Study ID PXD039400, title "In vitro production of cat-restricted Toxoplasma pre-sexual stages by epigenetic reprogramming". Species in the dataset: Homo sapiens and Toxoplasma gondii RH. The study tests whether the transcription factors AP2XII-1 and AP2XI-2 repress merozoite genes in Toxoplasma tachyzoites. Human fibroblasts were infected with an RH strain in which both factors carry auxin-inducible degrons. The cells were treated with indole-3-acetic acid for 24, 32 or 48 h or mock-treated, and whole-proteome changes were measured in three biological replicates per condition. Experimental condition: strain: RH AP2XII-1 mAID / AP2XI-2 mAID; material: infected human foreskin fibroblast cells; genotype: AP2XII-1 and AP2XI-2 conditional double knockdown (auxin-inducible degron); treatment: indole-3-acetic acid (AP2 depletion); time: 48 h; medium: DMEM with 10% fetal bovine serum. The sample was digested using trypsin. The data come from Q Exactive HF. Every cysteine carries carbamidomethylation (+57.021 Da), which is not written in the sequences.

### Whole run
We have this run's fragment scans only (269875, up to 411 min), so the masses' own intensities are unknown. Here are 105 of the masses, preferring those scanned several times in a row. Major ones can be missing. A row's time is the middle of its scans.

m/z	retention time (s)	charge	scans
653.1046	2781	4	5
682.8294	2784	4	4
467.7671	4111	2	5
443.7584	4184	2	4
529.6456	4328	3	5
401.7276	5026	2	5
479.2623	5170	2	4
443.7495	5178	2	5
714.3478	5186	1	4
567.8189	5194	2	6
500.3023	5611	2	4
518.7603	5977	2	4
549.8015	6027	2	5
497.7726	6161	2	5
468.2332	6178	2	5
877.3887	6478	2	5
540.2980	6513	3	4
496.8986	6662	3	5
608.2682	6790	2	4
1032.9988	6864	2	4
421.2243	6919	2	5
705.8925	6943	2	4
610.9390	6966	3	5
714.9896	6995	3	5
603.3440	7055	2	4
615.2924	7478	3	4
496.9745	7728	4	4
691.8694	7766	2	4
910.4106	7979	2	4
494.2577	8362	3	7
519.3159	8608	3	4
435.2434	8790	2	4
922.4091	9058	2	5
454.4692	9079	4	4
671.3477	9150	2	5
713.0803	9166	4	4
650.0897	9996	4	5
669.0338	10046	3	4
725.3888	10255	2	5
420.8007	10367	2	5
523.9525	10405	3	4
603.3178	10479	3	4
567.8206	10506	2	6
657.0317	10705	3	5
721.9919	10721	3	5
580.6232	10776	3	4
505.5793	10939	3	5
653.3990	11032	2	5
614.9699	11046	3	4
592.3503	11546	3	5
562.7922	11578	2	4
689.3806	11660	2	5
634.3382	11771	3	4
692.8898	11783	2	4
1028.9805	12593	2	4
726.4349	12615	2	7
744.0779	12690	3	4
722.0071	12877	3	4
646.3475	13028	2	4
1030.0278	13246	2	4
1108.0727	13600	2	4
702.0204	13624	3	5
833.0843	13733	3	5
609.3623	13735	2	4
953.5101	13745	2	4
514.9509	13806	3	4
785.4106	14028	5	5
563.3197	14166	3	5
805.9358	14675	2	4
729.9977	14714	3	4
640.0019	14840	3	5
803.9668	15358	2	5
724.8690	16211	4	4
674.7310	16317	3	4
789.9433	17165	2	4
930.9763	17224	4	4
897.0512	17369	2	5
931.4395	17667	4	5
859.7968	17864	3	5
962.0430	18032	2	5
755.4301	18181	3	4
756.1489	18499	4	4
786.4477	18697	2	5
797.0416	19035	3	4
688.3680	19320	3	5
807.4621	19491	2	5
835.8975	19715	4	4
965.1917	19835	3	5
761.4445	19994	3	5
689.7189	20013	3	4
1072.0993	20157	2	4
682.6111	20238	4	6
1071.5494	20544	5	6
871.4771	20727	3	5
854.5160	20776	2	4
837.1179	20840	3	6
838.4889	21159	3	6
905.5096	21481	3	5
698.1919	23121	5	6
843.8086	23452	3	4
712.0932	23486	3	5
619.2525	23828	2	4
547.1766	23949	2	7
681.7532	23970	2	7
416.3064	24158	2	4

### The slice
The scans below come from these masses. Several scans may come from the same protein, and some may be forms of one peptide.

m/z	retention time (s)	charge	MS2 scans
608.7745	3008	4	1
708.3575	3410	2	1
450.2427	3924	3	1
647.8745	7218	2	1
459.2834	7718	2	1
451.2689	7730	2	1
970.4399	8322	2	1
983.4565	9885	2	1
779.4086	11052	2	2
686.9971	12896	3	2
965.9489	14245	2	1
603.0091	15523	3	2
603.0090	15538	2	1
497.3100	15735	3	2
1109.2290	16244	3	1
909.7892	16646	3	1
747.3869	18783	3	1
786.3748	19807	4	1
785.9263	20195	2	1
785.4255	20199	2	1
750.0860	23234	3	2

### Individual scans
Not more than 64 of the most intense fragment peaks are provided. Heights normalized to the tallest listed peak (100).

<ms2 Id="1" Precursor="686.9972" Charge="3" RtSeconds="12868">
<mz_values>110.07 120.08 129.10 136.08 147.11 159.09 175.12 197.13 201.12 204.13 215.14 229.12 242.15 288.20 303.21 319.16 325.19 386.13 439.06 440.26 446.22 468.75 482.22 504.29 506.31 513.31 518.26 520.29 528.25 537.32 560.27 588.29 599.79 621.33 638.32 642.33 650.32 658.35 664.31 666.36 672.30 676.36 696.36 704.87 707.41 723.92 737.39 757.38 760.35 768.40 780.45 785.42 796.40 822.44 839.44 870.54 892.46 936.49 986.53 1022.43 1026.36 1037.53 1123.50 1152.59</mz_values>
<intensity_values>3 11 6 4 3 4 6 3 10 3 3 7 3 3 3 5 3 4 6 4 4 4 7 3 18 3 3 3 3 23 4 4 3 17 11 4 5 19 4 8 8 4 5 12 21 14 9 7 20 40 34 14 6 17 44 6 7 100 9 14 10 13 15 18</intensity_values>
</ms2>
Putative peptide: KTSEENAFDTPAFDAFLR [99%]
Source protein: Fms-interacting protein (TGRH88_074350, A0A7J6K2D7, Toxoplasma gondii)
Peaks accounted for:
120.08 → immonium F
175.12 → y(1)
288.20 → y(2)
446.22 → b(4)
468.75 → y(8)++
506.31 → y(4)
621.33 → y(5)
650.32 → y(11)++
760.35 → b(7)
768.40 → y(6)
839.44 → y(7)
936.49 → y(8)
1022.43 → b(9)
1037.53 → y(9)
1123.50 → b(10)
1152.59 → y(10)

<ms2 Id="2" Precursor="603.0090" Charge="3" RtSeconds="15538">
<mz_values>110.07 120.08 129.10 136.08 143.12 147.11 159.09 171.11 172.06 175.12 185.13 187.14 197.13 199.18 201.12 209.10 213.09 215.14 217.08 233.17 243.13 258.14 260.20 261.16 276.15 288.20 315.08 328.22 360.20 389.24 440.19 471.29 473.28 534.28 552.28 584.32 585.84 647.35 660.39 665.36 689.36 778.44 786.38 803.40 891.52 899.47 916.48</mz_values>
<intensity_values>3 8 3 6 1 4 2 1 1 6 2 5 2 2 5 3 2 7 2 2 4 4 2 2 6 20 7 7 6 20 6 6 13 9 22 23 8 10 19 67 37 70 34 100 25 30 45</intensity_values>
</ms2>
Putative peptide: AHETLLLLLNSELQGR [99%]
Source protein: Fms-interacting protein (TGRH88_074350, A0A7J6K2D7, Toxoplasma gondii)
Peaks accounted for:
110.07 → immonium H
175.12 → y(1)
187.14 → int. TL-CO
197.13 → int. TL-H2O
209.10 → b(2)
215.14 → int. TL
217.08 → int. SE
243.13 → int. EL
328.22 → int. TLL
360.20 → y(3)
473.28 → y(4)
552.28 → b(5)
584.32 → y(5)-H2O
647.35 → b(6)-H2O
665.36 → b(6)
689.36 → y(6)
778.44 → b(7)
786.38 → y(7)-NH3
803.40 → y(7)
891.52 → b(8)
899.47 → y(8)-NH3
916.48 → y(8)

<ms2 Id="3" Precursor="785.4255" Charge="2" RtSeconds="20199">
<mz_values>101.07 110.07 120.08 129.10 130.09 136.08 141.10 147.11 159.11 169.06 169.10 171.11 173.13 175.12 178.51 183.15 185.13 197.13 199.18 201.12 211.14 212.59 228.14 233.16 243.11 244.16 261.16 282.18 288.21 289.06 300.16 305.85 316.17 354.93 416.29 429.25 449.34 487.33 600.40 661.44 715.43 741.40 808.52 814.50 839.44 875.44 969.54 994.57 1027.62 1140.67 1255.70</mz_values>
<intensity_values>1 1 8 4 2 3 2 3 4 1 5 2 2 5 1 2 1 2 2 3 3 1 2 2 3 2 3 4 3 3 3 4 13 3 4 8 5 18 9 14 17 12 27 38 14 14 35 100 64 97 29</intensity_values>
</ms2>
Putative peptide: SVQNFGEFFLLLR [60%]; or none of these [40%]
Source protein: Sel1 repeat-containing protein (TGVEG_233810, V4ZRF1, Toxoplasma gondii), if the peptide is right
Peaks accounted for:
101.07 → immonium Q
120.08 → immonium F
159.11 → a(2)
169.10 → b(2)-H2O
175.12 → y(1)
288.21 → y(2)
661.44 → y(5)
808.52 → y(6)
994.57 → y(8)
1255.70 → y(10)
Probable co-eluting peptide: IPAFLNVVDIAGLVK (2+), giving y(1) 147.11, b(2) 211.14, b(3) 282.18, y(4) 416.29, b(4) 429.25, y(5) 487.33, y(7) 715.43, b(9) 969.54, y(10) 1027.62

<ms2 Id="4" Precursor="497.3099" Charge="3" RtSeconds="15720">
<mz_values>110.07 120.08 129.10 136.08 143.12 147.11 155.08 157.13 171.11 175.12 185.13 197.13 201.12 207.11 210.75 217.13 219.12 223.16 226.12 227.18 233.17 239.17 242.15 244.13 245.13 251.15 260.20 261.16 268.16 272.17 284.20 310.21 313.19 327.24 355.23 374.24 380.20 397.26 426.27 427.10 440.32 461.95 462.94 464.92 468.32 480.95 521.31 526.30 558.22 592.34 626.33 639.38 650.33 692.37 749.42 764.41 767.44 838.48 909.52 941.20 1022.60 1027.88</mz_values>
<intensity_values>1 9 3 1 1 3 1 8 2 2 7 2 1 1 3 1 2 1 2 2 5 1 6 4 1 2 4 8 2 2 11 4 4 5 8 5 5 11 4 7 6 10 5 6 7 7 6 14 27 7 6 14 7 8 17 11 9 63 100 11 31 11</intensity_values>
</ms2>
Putative peptide: LALGLLAAQIEHLK [99%]
Source protein: Fms-interacting protein (TGRH88_074350, A0A7J6K2D7, Toxoplasma gondii)
Peaks accounted for:
110.07 → immonium H
129.10 → y(1)-H2O
143.12 → int. LG-CO
147.11 → y(1)
157.13 → a(2)
171.11 → int. LG
185.13 → b(2)
223.16 → int. HL-CO
227.18 → int. LL
242.15 → int. QI
251.15 → int. HL
260.20 → y(2)
284.20 → int. LGL
327.24 → a(4)
355.23 → b(4)
380.20 → int. IEH
397.26 → y(3)
440.32 → a(5)
468.32 → b(5)
526.30 → y(4)
639.38 → y(5)
767.44 → y(6)
838.48 → y(7)
909.52 → y(8)
1022.60 → y(9)

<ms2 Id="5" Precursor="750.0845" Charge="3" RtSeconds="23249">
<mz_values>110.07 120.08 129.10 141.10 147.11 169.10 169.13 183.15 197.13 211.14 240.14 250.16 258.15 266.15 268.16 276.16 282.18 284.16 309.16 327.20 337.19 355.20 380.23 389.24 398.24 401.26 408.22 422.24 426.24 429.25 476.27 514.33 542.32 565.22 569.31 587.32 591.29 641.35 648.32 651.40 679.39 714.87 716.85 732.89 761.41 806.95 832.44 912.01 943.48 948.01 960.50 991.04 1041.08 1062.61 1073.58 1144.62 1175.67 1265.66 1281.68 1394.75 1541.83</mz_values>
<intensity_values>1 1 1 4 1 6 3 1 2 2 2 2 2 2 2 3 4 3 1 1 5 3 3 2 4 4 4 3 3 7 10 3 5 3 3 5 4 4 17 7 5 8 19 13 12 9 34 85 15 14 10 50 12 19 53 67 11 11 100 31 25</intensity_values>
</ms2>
Putative peptide: APVSAPLAFLHALQALGDSLEK [99%]
Source protein: Fms-interacting protein (TGRH88_074350, A0A7J6K2D7, Toxoplasma gondii)
Peaks accounted for:
110.07 → immonium H
120.08 → immonium F
129.10 → y(1)-H2O
141.10 → a(2)
147.11 → y(1)
169.10 → b(2)
169.13 → int. PV-CO
183.15 → int. PL-CO
197.13 → int. PV
211.14 → int. PL
250.16 → b(3)-H2O
258.15 → y(2)-H2O
266.15 → int. PVS-H2O
268.16 → b(3)
276.16 → y(2)
282.18 → int. APL
284.16 → int. PVS
327.20 → a(4)
337.19 → b(4)-H2O
355.20 → b(4)
389.24 → y(3)
398.24 → a(5)
408.22 → b(5)-H2O
426.24 → b(5)
429.25 → int. PLAF
476.27 → y(4)
591.29 → y(5)
641.35 → y(12)++
648.32 → y(6)
761.41 → y(7)
806.95 → y(15)++
832.44 → y(8)
912.01 → y(17)++
943.48 → y(9)-NH3
960.50 → y(9)
991.04 → y(19)++
1073.58 → y(10)
1144.62 → y(11)
1175.67 → b(12)
1281.68 → y(12)
1394.75 → y(13)
1541.83 → y(14)

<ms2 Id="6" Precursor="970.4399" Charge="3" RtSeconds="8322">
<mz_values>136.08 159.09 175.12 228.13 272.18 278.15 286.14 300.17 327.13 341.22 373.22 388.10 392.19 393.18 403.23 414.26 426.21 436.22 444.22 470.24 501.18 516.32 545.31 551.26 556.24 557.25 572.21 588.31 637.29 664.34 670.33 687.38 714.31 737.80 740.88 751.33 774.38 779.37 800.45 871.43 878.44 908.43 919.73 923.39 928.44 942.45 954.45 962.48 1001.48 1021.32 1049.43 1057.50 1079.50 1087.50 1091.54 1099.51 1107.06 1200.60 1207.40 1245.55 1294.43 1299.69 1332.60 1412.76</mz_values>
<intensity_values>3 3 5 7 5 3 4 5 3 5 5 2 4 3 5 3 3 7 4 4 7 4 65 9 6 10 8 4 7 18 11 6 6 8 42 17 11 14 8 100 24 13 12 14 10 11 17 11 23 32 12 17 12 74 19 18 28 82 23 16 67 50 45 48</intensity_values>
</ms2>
Putative peptide: LGDWYSQVHDCLTSSADTPNDPTTAR via the M+2 peak [90%]
Source protein: Fms-interacting protein (TGRH88_074350, A0A7J6K2D7, Toxoplasma gondii)
Peaks accounted for:
136.08 → immonium Y
159.09 → immonium W
175.12 → y(1)
286.14 → b(3)
327.13 → int. PND
436.22 → y(8)++
545.31 → y(5)
774.38 → y(7)
871.43 → y(8)
1087.50 → y(10)
1332.60 → y(13)

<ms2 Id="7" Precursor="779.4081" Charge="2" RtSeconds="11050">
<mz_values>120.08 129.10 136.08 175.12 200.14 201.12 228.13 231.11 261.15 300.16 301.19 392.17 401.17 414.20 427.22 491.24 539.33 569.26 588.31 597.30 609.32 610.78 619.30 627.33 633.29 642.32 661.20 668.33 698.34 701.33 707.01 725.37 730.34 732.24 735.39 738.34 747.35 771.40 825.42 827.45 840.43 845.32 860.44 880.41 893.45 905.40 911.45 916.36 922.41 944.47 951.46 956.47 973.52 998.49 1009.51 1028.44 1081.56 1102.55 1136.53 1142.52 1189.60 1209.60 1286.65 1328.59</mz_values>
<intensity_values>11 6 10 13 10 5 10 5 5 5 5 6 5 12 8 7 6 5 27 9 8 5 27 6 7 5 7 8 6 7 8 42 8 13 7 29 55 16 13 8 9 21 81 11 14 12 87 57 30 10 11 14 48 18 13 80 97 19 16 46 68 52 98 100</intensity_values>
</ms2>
Putative peptide: ALSPSELLQQVCGR [99%]
Source protein: Fms-interacting protein (TGRH88_074350, A0A7J6K2D7, Toxoplasma gondii)
Peaks accounted for:
175.12 → y(1)
392.17 → y(3)
427.22 → int. PSEL
491.24 → y(4)
619.30 → y(5)
730.34 → y(6)-NH3
747.35 → y(6)
860.44 → y(7)
973.52 → y(8)
1102.55 → y(9)
1189.60 → y(10)
1286.65 → y(11)

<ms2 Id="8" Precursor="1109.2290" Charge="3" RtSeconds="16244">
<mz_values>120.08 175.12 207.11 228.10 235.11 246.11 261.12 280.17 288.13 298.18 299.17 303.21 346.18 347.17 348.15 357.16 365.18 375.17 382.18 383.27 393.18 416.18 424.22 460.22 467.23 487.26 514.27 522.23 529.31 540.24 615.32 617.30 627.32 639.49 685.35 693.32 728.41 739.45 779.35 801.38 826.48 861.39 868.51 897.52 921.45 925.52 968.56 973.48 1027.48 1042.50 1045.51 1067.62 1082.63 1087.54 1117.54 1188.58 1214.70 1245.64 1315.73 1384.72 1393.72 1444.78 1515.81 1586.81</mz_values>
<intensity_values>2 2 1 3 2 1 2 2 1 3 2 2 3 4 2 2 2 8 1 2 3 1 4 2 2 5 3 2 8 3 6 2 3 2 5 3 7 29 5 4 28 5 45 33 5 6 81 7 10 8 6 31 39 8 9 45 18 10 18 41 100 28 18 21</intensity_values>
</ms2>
Putative peptide: SASFFPSLLSGETQEGTAAETFVAASPLPEKR [99%]
Source protein: Fms-interacting protein (TGRH88_074350, A0A7J6K2D7, Toxoplasma gondii)
Peaks accounted for:
120.08 → immonium F
175.12 → y(1)
207.11 → int. SF-CO
228.10 → b(3)-H2O
235.11 → int. SF
246.11 → b(3)
280.17 → int. PSL-H2O
298.18 → int. PSL
303.21 → y(2)
365.18 → a(4)
375.17 → b(4)-H2O
382.18 → int. SFF
393.18 → b(4)
416.18 → int. GETQ
522.23 → b(5)-H2O
529.31 → y(4)
540.24 → b(5)
739.45 → y(6)
826.48 → y(7)
897.52 → y(8)
968.56 → y(9)
1067.62 → y(10)
1188.58 → y(23)++
1214.70 → y(11)
1315.73 → y(12)
1384.72 → y(27)-H2O++
1393.72 → y(27)++
1444.78 → y(13)
1515.81 → y(14)

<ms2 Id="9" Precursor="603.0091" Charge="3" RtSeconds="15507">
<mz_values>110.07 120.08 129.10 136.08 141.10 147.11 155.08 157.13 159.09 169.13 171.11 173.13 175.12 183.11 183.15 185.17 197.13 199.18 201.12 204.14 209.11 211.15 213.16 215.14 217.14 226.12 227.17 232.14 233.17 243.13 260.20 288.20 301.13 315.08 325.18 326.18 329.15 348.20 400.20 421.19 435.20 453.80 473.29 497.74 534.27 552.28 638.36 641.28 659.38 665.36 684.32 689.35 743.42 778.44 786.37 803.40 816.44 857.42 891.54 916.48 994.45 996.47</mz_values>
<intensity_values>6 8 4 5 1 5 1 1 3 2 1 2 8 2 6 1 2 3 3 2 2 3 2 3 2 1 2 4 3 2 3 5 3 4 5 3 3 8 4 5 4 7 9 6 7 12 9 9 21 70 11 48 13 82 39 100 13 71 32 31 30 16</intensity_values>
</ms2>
Same precursor as scan 2. Recurring here: scan 2's b(6), b(7), b(8), y(1), y(4), y(6), y(7) and y(8).
Putative peptide: AHETLLLLLNSELQGR [99%]
Source protein: Fms-interacting protein (TGRH88_074350, A0A7J6K2D7, Toxoplasma gondii)
Peaks accounted for:
110.07 → immonium H
175.12 → y(1)
197.13 → int. TL-H2O
199.18 → int. LL-CO
209.11 → b(2)
215.14 → int. TL
227.17 → int. LL
232.14 → y(2)
243.13 → int. EL
421.19 → b(4)-H2O
473.29 → y(4)
534.27 → b(5)-H2O
552.28 → b(5)
665.36 → b(6)
689.35 → y(6)
778.44 → b(7)
786.37 → y(7)-NH3
803.40 → y(7)
891.54 → b(8)
916.48 → y(8)

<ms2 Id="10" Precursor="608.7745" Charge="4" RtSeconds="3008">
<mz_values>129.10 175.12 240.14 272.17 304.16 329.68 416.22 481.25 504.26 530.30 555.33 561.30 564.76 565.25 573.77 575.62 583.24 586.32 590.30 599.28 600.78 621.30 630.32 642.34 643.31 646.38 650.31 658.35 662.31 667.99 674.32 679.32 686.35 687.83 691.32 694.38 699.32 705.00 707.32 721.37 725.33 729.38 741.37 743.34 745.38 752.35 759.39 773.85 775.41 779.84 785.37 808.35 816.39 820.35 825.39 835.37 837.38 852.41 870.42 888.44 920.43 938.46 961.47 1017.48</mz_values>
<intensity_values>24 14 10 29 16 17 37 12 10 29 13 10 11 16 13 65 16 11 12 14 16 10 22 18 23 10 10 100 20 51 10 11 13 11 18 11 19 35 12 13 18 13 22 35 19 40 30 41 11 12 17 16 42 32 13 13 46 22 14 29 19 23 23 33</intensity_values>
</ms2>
Putative peptide: EGDEGQNAKEDLEEETPKEER [99%]
Source protein: Fms-interacting protein (TGRH88_074350, A0A7J6K2D7, Toxoplasma gondii)
Peaks accounted for:
175.12 → y(1)
304.16 → y(2)
329.68 → y(5)++
561.30 → y(4)
564.76 → y(9)-H2O++
565.25 → y(9)-NH3++
573.77 → y(9)++
621.30 → y(10)-H2O++
658.35 → y(5)
667.99 → y(17)+++
687.83 → y(11)++
743.34 → y(12)-H2O++
752.35 → y(12)++
816.39 → y(13)++
888.44 → y(7)
1017.48 → y(8)

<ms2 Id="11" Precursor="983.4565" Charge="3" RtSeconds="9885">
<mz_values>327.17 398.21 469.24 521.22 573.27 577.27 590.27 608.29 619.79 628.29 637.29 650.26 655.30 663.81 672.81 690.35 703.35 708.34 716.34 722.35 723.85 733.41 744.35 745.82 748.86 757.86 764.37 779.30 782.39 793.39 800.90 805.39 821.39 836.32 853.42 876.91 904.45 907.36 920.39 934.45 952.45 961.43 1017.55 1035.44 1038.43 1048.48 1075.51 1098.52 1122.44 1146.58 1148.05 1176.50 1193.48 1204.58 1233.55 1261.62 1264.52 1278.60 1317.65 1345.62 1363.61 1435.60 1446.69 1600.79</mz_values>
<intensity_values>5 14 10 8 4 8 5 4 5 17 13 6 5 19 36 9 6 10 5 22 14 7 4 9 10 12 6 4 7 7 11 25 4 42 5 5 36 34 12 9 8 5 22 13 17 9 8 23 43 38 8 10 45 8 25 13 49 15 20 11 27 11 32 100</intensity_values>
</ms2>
Putative peptide: EQAAQHSSLYSAAVAAVAASQAGEEGCER [99%]
Source protein: Fms-interacting protein (TGRH88_074350, A0A7J6K2D7, Toxoplasma gondii)
Peaks accounted for:
521.22 → y(4)
628.29 → b(12)-H2O++
637.29 → b(12)++
650.26 → y(5)
663.81 → b(13)-H2O++
672.81 → b(13)++
722.35 → b(14)++
748.86 → b(15)-H2O++
757.86 → b(15)++
779.30 → y(6)
793.39 → b(16)++
836.32 → y(7)
907.36 → y(8)
952.45 → b(9)
1122.44 → y(10)
1193.48 → y(11)
1264.52 → y(12)
1363.61 → y(13)

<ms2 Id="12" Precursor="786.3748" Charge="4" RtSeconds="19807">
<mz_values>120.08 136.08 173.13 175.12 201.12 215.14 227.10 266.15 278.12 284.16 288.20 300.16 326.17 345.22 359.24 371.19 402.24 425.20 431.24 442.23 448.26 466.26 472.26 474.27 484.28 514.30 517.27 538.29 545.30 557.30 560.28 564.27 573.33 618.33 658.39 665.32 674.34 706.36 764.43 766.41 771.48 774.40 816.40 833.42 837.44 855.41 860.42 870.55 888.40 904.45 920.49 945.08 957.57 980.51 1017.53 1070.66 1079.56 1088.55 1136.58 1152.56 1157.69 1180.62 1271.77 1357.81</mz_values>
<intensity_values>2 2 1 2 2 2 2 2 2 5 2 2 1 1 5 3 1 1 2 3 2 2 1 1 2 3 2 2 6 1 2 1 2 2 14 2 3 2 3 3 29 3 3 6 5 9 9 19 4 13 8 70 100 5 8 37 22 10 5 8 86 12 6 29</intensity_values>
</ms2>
Putative peptide: none found

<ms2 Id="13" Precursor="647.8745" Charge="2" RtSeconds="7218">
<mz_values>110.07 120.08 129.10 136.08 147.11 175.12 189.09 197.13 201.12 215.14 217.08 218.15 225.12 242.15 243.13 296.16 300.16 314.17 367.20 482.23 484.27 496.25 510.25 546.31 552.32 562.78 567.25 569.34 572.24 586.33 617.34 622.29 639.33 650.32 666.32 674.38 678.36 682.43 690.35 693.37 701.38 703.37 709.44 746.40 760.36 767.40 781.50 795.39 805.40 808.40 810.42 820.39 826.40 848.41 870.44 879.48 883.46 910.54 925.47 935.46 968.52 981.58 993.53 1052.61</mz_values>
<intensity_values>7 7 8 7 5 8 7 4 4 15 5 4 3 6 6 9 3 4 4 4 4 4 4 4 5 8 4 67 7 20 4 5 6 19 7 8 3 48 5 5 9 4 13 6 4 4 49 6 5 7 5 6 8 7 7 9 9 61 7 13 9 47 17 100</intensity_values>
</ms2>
Putative peptide: EIAAEVLPISPR [99%]
Source protein: Fms-interacting protein (TGRH88_074350, A0A7J6K2D7, Toxoplasma gondii)
Peaks accounted for:
175.12 → y(1)
201.12 → int. IS
215.14 → a(2)
225.12 → b(2)-H2O
243.13 → b(2)
296.16 → b(3)-H2O
300.16 → int. AEV
314.17 → b(3)
367.20 → b(4)-H2O
496.25 → b(5)-H2O
552.32 → y(5)-NH3
569.34 → y(5)
682.43 → y(6)
781.50 → y(7)
910.54 → y(8)
981.58 → y(9)
1052.61 → y(10)

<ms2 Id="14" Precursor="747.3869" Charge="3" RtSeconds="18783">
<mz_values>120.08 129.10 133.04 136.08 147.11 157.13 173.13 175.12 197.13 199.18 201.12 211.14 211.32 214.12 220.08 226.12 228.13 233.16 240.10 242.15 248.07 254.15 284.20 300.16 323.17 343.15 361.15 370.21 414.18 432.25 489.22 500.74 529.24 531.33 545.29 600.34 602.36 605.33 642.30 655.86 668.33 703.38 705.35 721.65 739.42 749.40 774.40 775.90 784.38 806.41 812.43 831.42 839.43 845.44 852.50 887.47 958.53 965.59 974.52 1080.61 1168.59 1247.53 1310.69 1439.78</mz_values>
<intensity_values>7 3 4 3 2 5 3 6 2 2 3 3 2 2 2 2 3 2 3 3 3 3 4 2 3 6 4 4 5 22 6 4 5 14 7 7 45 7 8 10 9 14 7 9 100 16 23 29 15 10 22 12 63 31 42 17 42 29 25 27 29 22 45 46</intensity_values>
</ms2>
Putative peptide: ALCSLQQETEDLLHAVSLGR [99%]
Source protein: Fms-interacting protein (TGRH88_074350, A0A7J6K2D7, Toxoplasma gondii)
Peaks accounted for:
133.04 → immonium C(cam)
157.13 → a(2)
173.13 → int. SL-CO
175.12 → y(1)
201.12 → int. SL
220.08 → int. CS-CO
242.15 → int. LQ
248.07 → int. CS
343.15 → int. LCS-H2O
361.15 → int. LCS
370.21 → y(7)++
414.18 → b(4)-H2O
432.25 → y(4)
531.33 → y(5)
602.36 → y(6)
605.33 → y(11)++
655.86 → y(12)++
739.42 → y(7)
775.90 → y(14)-NH3++
839.43 → y(15)-H2O++
852.50 → y(8)
965.59 → y(9)
1080.61 → y(10)
1310.69 → y(12)
1439.78 → y(13)

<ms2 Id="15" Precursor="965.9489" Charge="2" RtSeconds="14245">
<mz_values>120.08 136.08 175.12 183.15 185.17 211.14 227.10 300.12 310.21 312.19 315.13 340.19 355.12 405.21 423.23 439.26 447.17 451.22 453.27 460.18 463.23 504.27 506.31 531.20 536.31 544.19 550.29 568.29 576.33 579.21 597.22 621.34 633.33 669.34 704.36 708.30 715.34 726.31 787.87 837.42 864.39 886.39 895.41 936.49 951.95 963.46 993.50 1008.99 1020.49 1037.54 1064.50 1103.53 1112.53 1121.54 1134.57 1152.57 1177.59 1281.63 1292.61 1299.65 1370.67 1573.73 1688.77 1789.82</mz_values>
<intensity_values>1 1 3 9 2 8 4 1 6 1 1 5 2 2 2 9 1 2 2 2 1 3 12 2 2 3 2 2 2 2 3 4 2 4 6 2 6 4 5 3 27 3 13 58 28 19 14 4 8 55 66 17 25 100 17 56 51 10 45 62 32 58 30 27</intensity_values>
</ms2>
Against scan 1, this peptide measures about 128.09 Da lighter. Shared peaks include that scan's y(1), y(4), y(5), y(8), y(9) and y(10).
Putative peptide: TSEENAFDTPAFDAFLR [99%]
Source protein: Fms-interacting protein (TGRH88_074350, A0A7J6K2D7, Toxoplasma gondii)
Peaks accounted for:
120.08 → immonium F
175.12 → y(1)
300.12 → b(3)-H2O
315.13 → int. ENA
447.17 → b(4)
506.31 → y(4)
544.19 → b(5)-NH3
621.34 → y(5)
936.49 → y(8)
1037.54 → y(9)
1134.57 → y(10)-H2O
1152.57 → y(10)
1281.63 → y(11)-H2O
1299.65 → y(11)
1370.67 → y(12)
Probable co-eluting peptide: LVPIVEPEILTDGSHDITVCAEVTER (3+), giving b(3) 310.21, y(3) 405.21, y(6) 704.36, y(7) 864.39, y(8) 963.46, y(9) 1064.50, y(10) 1177.59, y(11) 1292.61, y(14) 1573.73, y(15) 1688.77

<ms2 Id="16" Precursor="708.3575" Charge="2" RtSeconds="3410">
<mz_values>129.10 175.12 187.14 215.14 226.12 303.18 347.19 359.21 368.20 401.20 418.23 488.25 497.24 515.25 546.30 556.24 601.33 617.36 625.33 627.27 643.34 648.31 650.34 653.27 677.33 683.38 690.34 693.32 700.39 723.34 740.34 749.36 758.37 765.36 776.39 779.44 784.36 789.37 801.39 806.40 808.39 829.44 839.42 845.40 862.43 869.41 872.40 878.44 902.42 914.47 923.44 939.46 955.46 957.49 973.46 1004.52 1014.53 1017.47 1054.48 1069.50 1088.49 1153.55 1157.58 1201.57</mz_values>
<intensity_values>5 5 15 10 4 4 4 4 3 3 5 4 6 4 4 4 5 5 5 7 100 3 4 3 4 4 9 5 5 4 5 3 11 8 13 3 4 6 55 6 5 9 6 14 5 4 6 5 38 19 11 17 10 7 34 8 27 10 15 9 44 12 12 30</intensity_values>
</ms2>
Putative peptide: TLLDAGSDPGAAAEK [99%]
Source protein: Fms-interacting protein (TGRH88_074350, A0A7J6K2D7, Toxoplasma gondii)
Peaks accounted for:
129.10 → y(1)-H2O
187.14 → a(2)
215.14 → b(2)
226.12 → int. PGA
347.19 → y(3)
368.20 → int. PGAAA
401.20 → y(4)-NH3
418.23 → y(4)
497.24 → int. PGAAAE
625.33 → y(7)-H2O
643.34 → y(7)
758.37 → y(8)
845.40 → y(9)
902.42 → y(10)
955.46 → y(11)-H2O
973.46 → y(11)
1088.49 → y(12)
1201.57 → y(13)

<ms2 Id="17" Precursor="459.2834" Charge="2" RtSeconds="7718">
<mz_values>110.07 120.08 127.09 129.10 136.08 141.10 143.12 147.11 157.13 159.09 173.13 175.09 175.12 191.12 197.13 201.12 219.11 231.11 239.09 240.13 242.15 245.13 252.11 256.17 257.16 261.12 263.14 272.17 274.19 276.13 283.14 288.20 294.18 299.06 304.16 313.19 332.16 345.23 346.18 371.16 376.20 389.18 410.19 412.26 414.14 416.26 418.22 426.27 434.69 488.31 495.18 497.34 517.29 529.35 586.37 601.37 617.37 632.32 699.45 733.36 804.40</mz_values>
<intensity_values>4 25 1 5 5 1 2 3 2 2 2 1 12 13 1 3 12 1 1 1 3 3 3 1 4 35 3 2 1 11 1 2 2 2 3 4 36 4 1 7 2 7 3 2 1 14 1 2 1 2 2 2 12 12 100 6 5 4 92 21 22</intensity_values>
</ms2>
Putative peptide: AFLGLAAVR [99%]
Source protein: Fms-interacting protein (TGRH88_074350, A0A7J6K2D7, Toxoplasma gondii)
Peaks accounted for:
120.08 → immonium F
175.12 → y(1)
191.12 → a(2)
219.11 → b(2)
242.15 → int. GLA
256.17 → int. LAA
257.16 → y(2)-NH3
274.19 → y(2)
313.19 → int. GLAA
345.23 → y(3)
416.26 → y(4)
529.35 → y(5)
586.37 → y(6)
699.45 → y(7)

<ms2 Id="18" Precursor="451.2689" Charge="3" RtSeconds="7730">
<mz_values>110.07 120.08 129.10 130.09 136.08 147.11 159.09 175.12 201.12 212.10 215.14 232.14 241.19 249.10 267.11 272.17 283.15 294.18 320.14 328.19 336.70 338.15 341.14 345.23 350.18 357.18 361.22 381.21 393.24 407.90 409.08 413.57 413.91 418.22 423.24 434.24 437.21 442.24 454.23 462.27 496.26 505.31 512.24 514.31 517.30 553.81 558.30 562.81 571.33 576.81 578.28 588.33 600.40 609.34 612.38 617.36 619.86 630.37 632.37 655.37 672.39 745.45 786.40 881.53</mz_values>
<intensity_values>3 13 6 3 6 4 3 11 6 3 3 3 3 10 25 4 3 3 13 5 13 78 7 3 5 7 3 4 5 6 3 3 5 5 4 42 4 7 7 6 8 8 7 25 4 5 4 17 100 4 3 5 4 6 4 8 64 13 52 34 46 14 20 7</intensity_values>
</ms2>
Putative peptide: IPNELLPFRPR [99%]
Source protein: Sel1 repeat-containing protein (TGVEG_233810, V4ZRF1, Toxoplasma gondii)
Peaks accounted for:
120.08 → immonium F
175.12 → y(1)
212.10 → int. PN
272.17 → y(2)
328.19 → y(5)-NH3++
336.70 → y(5)++
341.14 → int. PNE
357.18 → int. NEL
393.24 → y(6)++
413.57 → y(10)+++
413.91 → y(10)+++ 13C
454.23 → b(4)
505.31 → y(8)-H2O++
514.31 → y(8)++
562.81 → y(9)-NH3++
571.33 → y(9)++
619.86 → y(10)++
655.37 → y(5)-NH3
672.39 → y(5)
881.53 → y(7)-NH3

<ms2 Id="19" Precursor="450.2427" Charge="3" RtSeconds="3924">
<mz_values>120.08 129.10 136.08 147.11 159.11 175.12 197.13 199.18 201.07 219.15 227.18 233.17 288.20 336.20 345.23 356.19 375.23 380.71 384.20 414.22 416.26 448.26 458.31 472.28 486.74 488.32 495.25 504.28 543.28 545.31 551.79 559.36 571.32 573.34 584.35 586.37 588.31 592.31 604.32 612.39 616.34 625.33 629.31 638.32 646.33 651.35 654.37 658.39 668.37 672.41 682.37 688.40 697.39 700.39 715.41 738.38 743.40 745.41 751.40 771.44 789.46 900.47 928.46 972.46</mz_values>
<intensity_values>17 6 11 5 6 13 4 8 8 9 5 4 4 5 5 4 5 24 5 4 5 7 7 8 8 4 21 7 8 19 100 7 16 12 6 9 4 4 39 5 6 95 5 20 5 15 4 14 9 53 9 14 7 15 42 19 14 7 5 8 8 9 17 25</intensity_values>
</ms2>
Putative peptide: VFLNDRPANFR [99%]
Source protein: Fms-interacting protein (TGRH88_074350, A0A7J6K2D7, Toxoplasma gondii)
Peaks accounted for:
120.08 → immonium F
175.12 → y(1)
219.15 → a(2)
380.71 → y(6)++
486.74 → y(8)-NH3++
495.25 → y(8)++
543.28 → y(9)-NH3++
551.79 → y(9)++
604.32 → y(5)
625.33 → y(10)++
743.40 → y(6)-NH3
972.46 → y(8)-NH3

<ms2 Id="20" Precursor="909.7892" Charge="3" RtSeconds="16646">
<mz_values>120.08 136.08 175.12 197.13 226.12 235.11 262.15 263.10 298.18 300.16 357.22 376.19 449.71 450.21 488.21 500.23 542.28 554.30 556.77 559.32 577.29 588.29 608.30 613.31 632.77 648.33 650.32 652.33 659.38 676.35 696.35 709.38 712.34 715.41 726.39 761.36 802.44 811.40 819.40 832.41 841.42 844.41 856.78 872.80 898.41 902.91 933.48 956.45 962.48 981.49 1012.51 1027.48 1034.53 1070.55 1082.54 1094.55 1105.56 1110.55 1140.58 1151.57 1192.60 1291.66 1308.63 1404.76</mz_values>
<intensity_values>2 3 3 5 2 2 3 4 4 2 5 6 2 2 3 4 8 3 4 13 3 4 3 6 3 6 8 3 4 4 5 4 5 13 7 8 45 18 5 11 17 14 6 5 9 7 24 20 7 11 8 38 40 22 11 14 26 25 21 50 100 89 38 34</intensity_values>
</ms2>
Putative peptide: DFLLPQQAYLETPETAVYAISDSR [90%]
Source protein: Sel1 repeat-containing protein (TGVEG_233810, V4ZRF1, Toxoplasma gondii)
Peaks accounted for:
120.08 → immonium F
136.08 → immonium Y
175.12 → y(1)
235.11 → a(2)
262.15 → y(2)
263.10 → b(2)
376.19 → b(3)
577.29 → y(5)
648.33 → y(6)
696.35 → y(13)-H2O++
761.36 → y(14)-NH3++
811.40 → y(7)
981.49 → y(9)
1082.54 → y(10)
1308.63 → y(12)

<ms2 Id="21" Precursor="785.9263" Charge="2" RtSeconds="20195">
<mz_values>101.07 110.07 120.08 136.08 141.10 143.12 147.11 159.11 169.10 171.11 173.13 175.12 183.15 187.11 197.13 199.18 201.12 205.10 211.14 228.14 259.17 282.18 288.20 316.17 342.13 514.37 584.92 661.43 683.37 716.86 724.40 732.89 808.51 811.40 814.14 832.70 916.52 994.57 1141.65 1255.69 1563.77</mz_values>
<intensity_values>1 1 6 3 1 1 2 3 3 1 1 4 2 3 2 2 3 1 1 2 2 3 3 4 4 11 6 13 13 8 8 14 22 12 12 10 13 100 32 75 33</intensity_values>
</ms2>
Putative peptide: SVQNFGEFFLLLR via the M+1 peak [98%]
Source protein: Sel1 repeat-containing protein (TGVEG_233810, V4ZRF1, Toxoplasma gondii)
Peaks accounted for:
101.07 → immonium Q
120.08 → immonium F
159.11 → a(2)
169.10 → b(2)-H2O
175.12 → y(1)
187.11 → b(2)
205.10 → int. FG
288.20 → y(2)
514.37 → y(4)
661.43 → y(5)
683.37 → y(11)-H2O++
808.51 → y(6)
994.57 → y(8)
1141.65 → y(9)
1255.69 → y(10)

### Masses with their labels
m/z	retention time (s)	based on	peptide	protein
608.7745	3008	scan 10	EGDEGQNAKEDLEEETPKEER	Fms-interacting protein (A0A7J6K2D7)
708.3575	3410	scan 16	TLLDAGSDPGAAAEK	Fms-interacting protein (A0A7J6K2D7)
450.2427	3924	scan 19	VFLNDRPANFR	Fms-interacting protein (A0A7J6K2D7)
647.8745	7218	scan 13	EIAAEVLPISPR	Fms-interacting protein (A0A7J6K2D7)
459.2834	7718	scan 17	AFLGLAAVR	Fms-interacting protein (A0A7J6K2D7)
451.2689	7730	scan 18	IPNELLPFRPR	Sel1 repeat-containing protein (V4ZRF1)
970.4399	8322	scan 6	LGDWYSQVHDCLTSSADTPNDPTTAR via the M+2 peak	Fms-interacting protein (A0A7J6K2D7)
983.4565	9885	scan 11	EQAAQHSSLYSAAVAAVAASQAGEEGCER	Fms-interacting protein (A0A7J6K2D7)
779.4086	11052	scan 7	ALSPSELLQQVCGR	Fms-interacting protein (A0A7J6K2D7)
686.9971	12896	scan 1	KTSEENAFDTPAFDAFLR	Fms-interacting protein (A0A7J6K2D7)
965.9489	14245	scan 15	TSEENAFDTPAFDAFLR	Fms-interacting protein (A0A7J6K2D7)
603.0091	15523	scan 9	AHETLLLLLNSELQGR	Fms-interacting protein (A0A7J6K2D7)
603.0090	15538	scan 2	AHETLLLLLNSELQGR	Fms-interacting protein (A0A7J6K2D7)
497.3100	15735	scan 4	LALGLLAAQIEHLK	Fms-interacting protein (A0A7J6K2D7)
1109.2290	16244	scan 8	SASFFPSLLSGETQEGTAAETFVAASPLPEKR	Fms-interacting protein (A0A7J6K2D7)
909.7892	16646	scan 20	DFLLPQQAYLETPETAVYAISDSR	Sel1 repeat-containing protein (V4ZRF1)
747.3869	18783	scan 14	ALCSLQQETEDLLHAVSLGR	Fms-interacting protein (A0A7J6K2D7)
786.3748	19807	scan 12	not assigned	-
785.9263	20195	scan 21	SVQNFGEFFLLLR via the M+1 peak	Sel1 repeat-containing protein (V4ZRF1)
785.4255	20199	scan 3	SVQNFGEFFLLLR (uncertain)	Sel1 repeat-containing protein (V4ZRF1), if the peptide is right
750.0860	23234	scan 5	APVSAPLAFLHALQALGDSLEK	Fms-interacting protein (A0A7J6K2D7)

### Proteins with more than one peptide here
- Scans 1, 2, 4, 5, 6, 7, 8, 9, 10, 11, 13, 14, 15, 16, 17 and 19: 15 peptides of Fms-interacting protein (TGRH88_074350, A0A7J6K2D7, Toxoplasma gondii). These scans cover residues 121-132, 198-219, 315-346, 349-363, 367-380, 386-394, 498-523, 578-597, 617-634, 703-747, 1207-1217, 1234-1254 and 1289-1302 of its 1358 residues.
- Scans 18, 20 and 21: 3 peptides of Sel1 repeat-containing protein (TGVEG_233810, V4ZRF1, Toxoplasma gondii). These scans cover residues 701-713, 962-972 and 1600-1623 of its 2251 residues. Scan 3 may belong here too.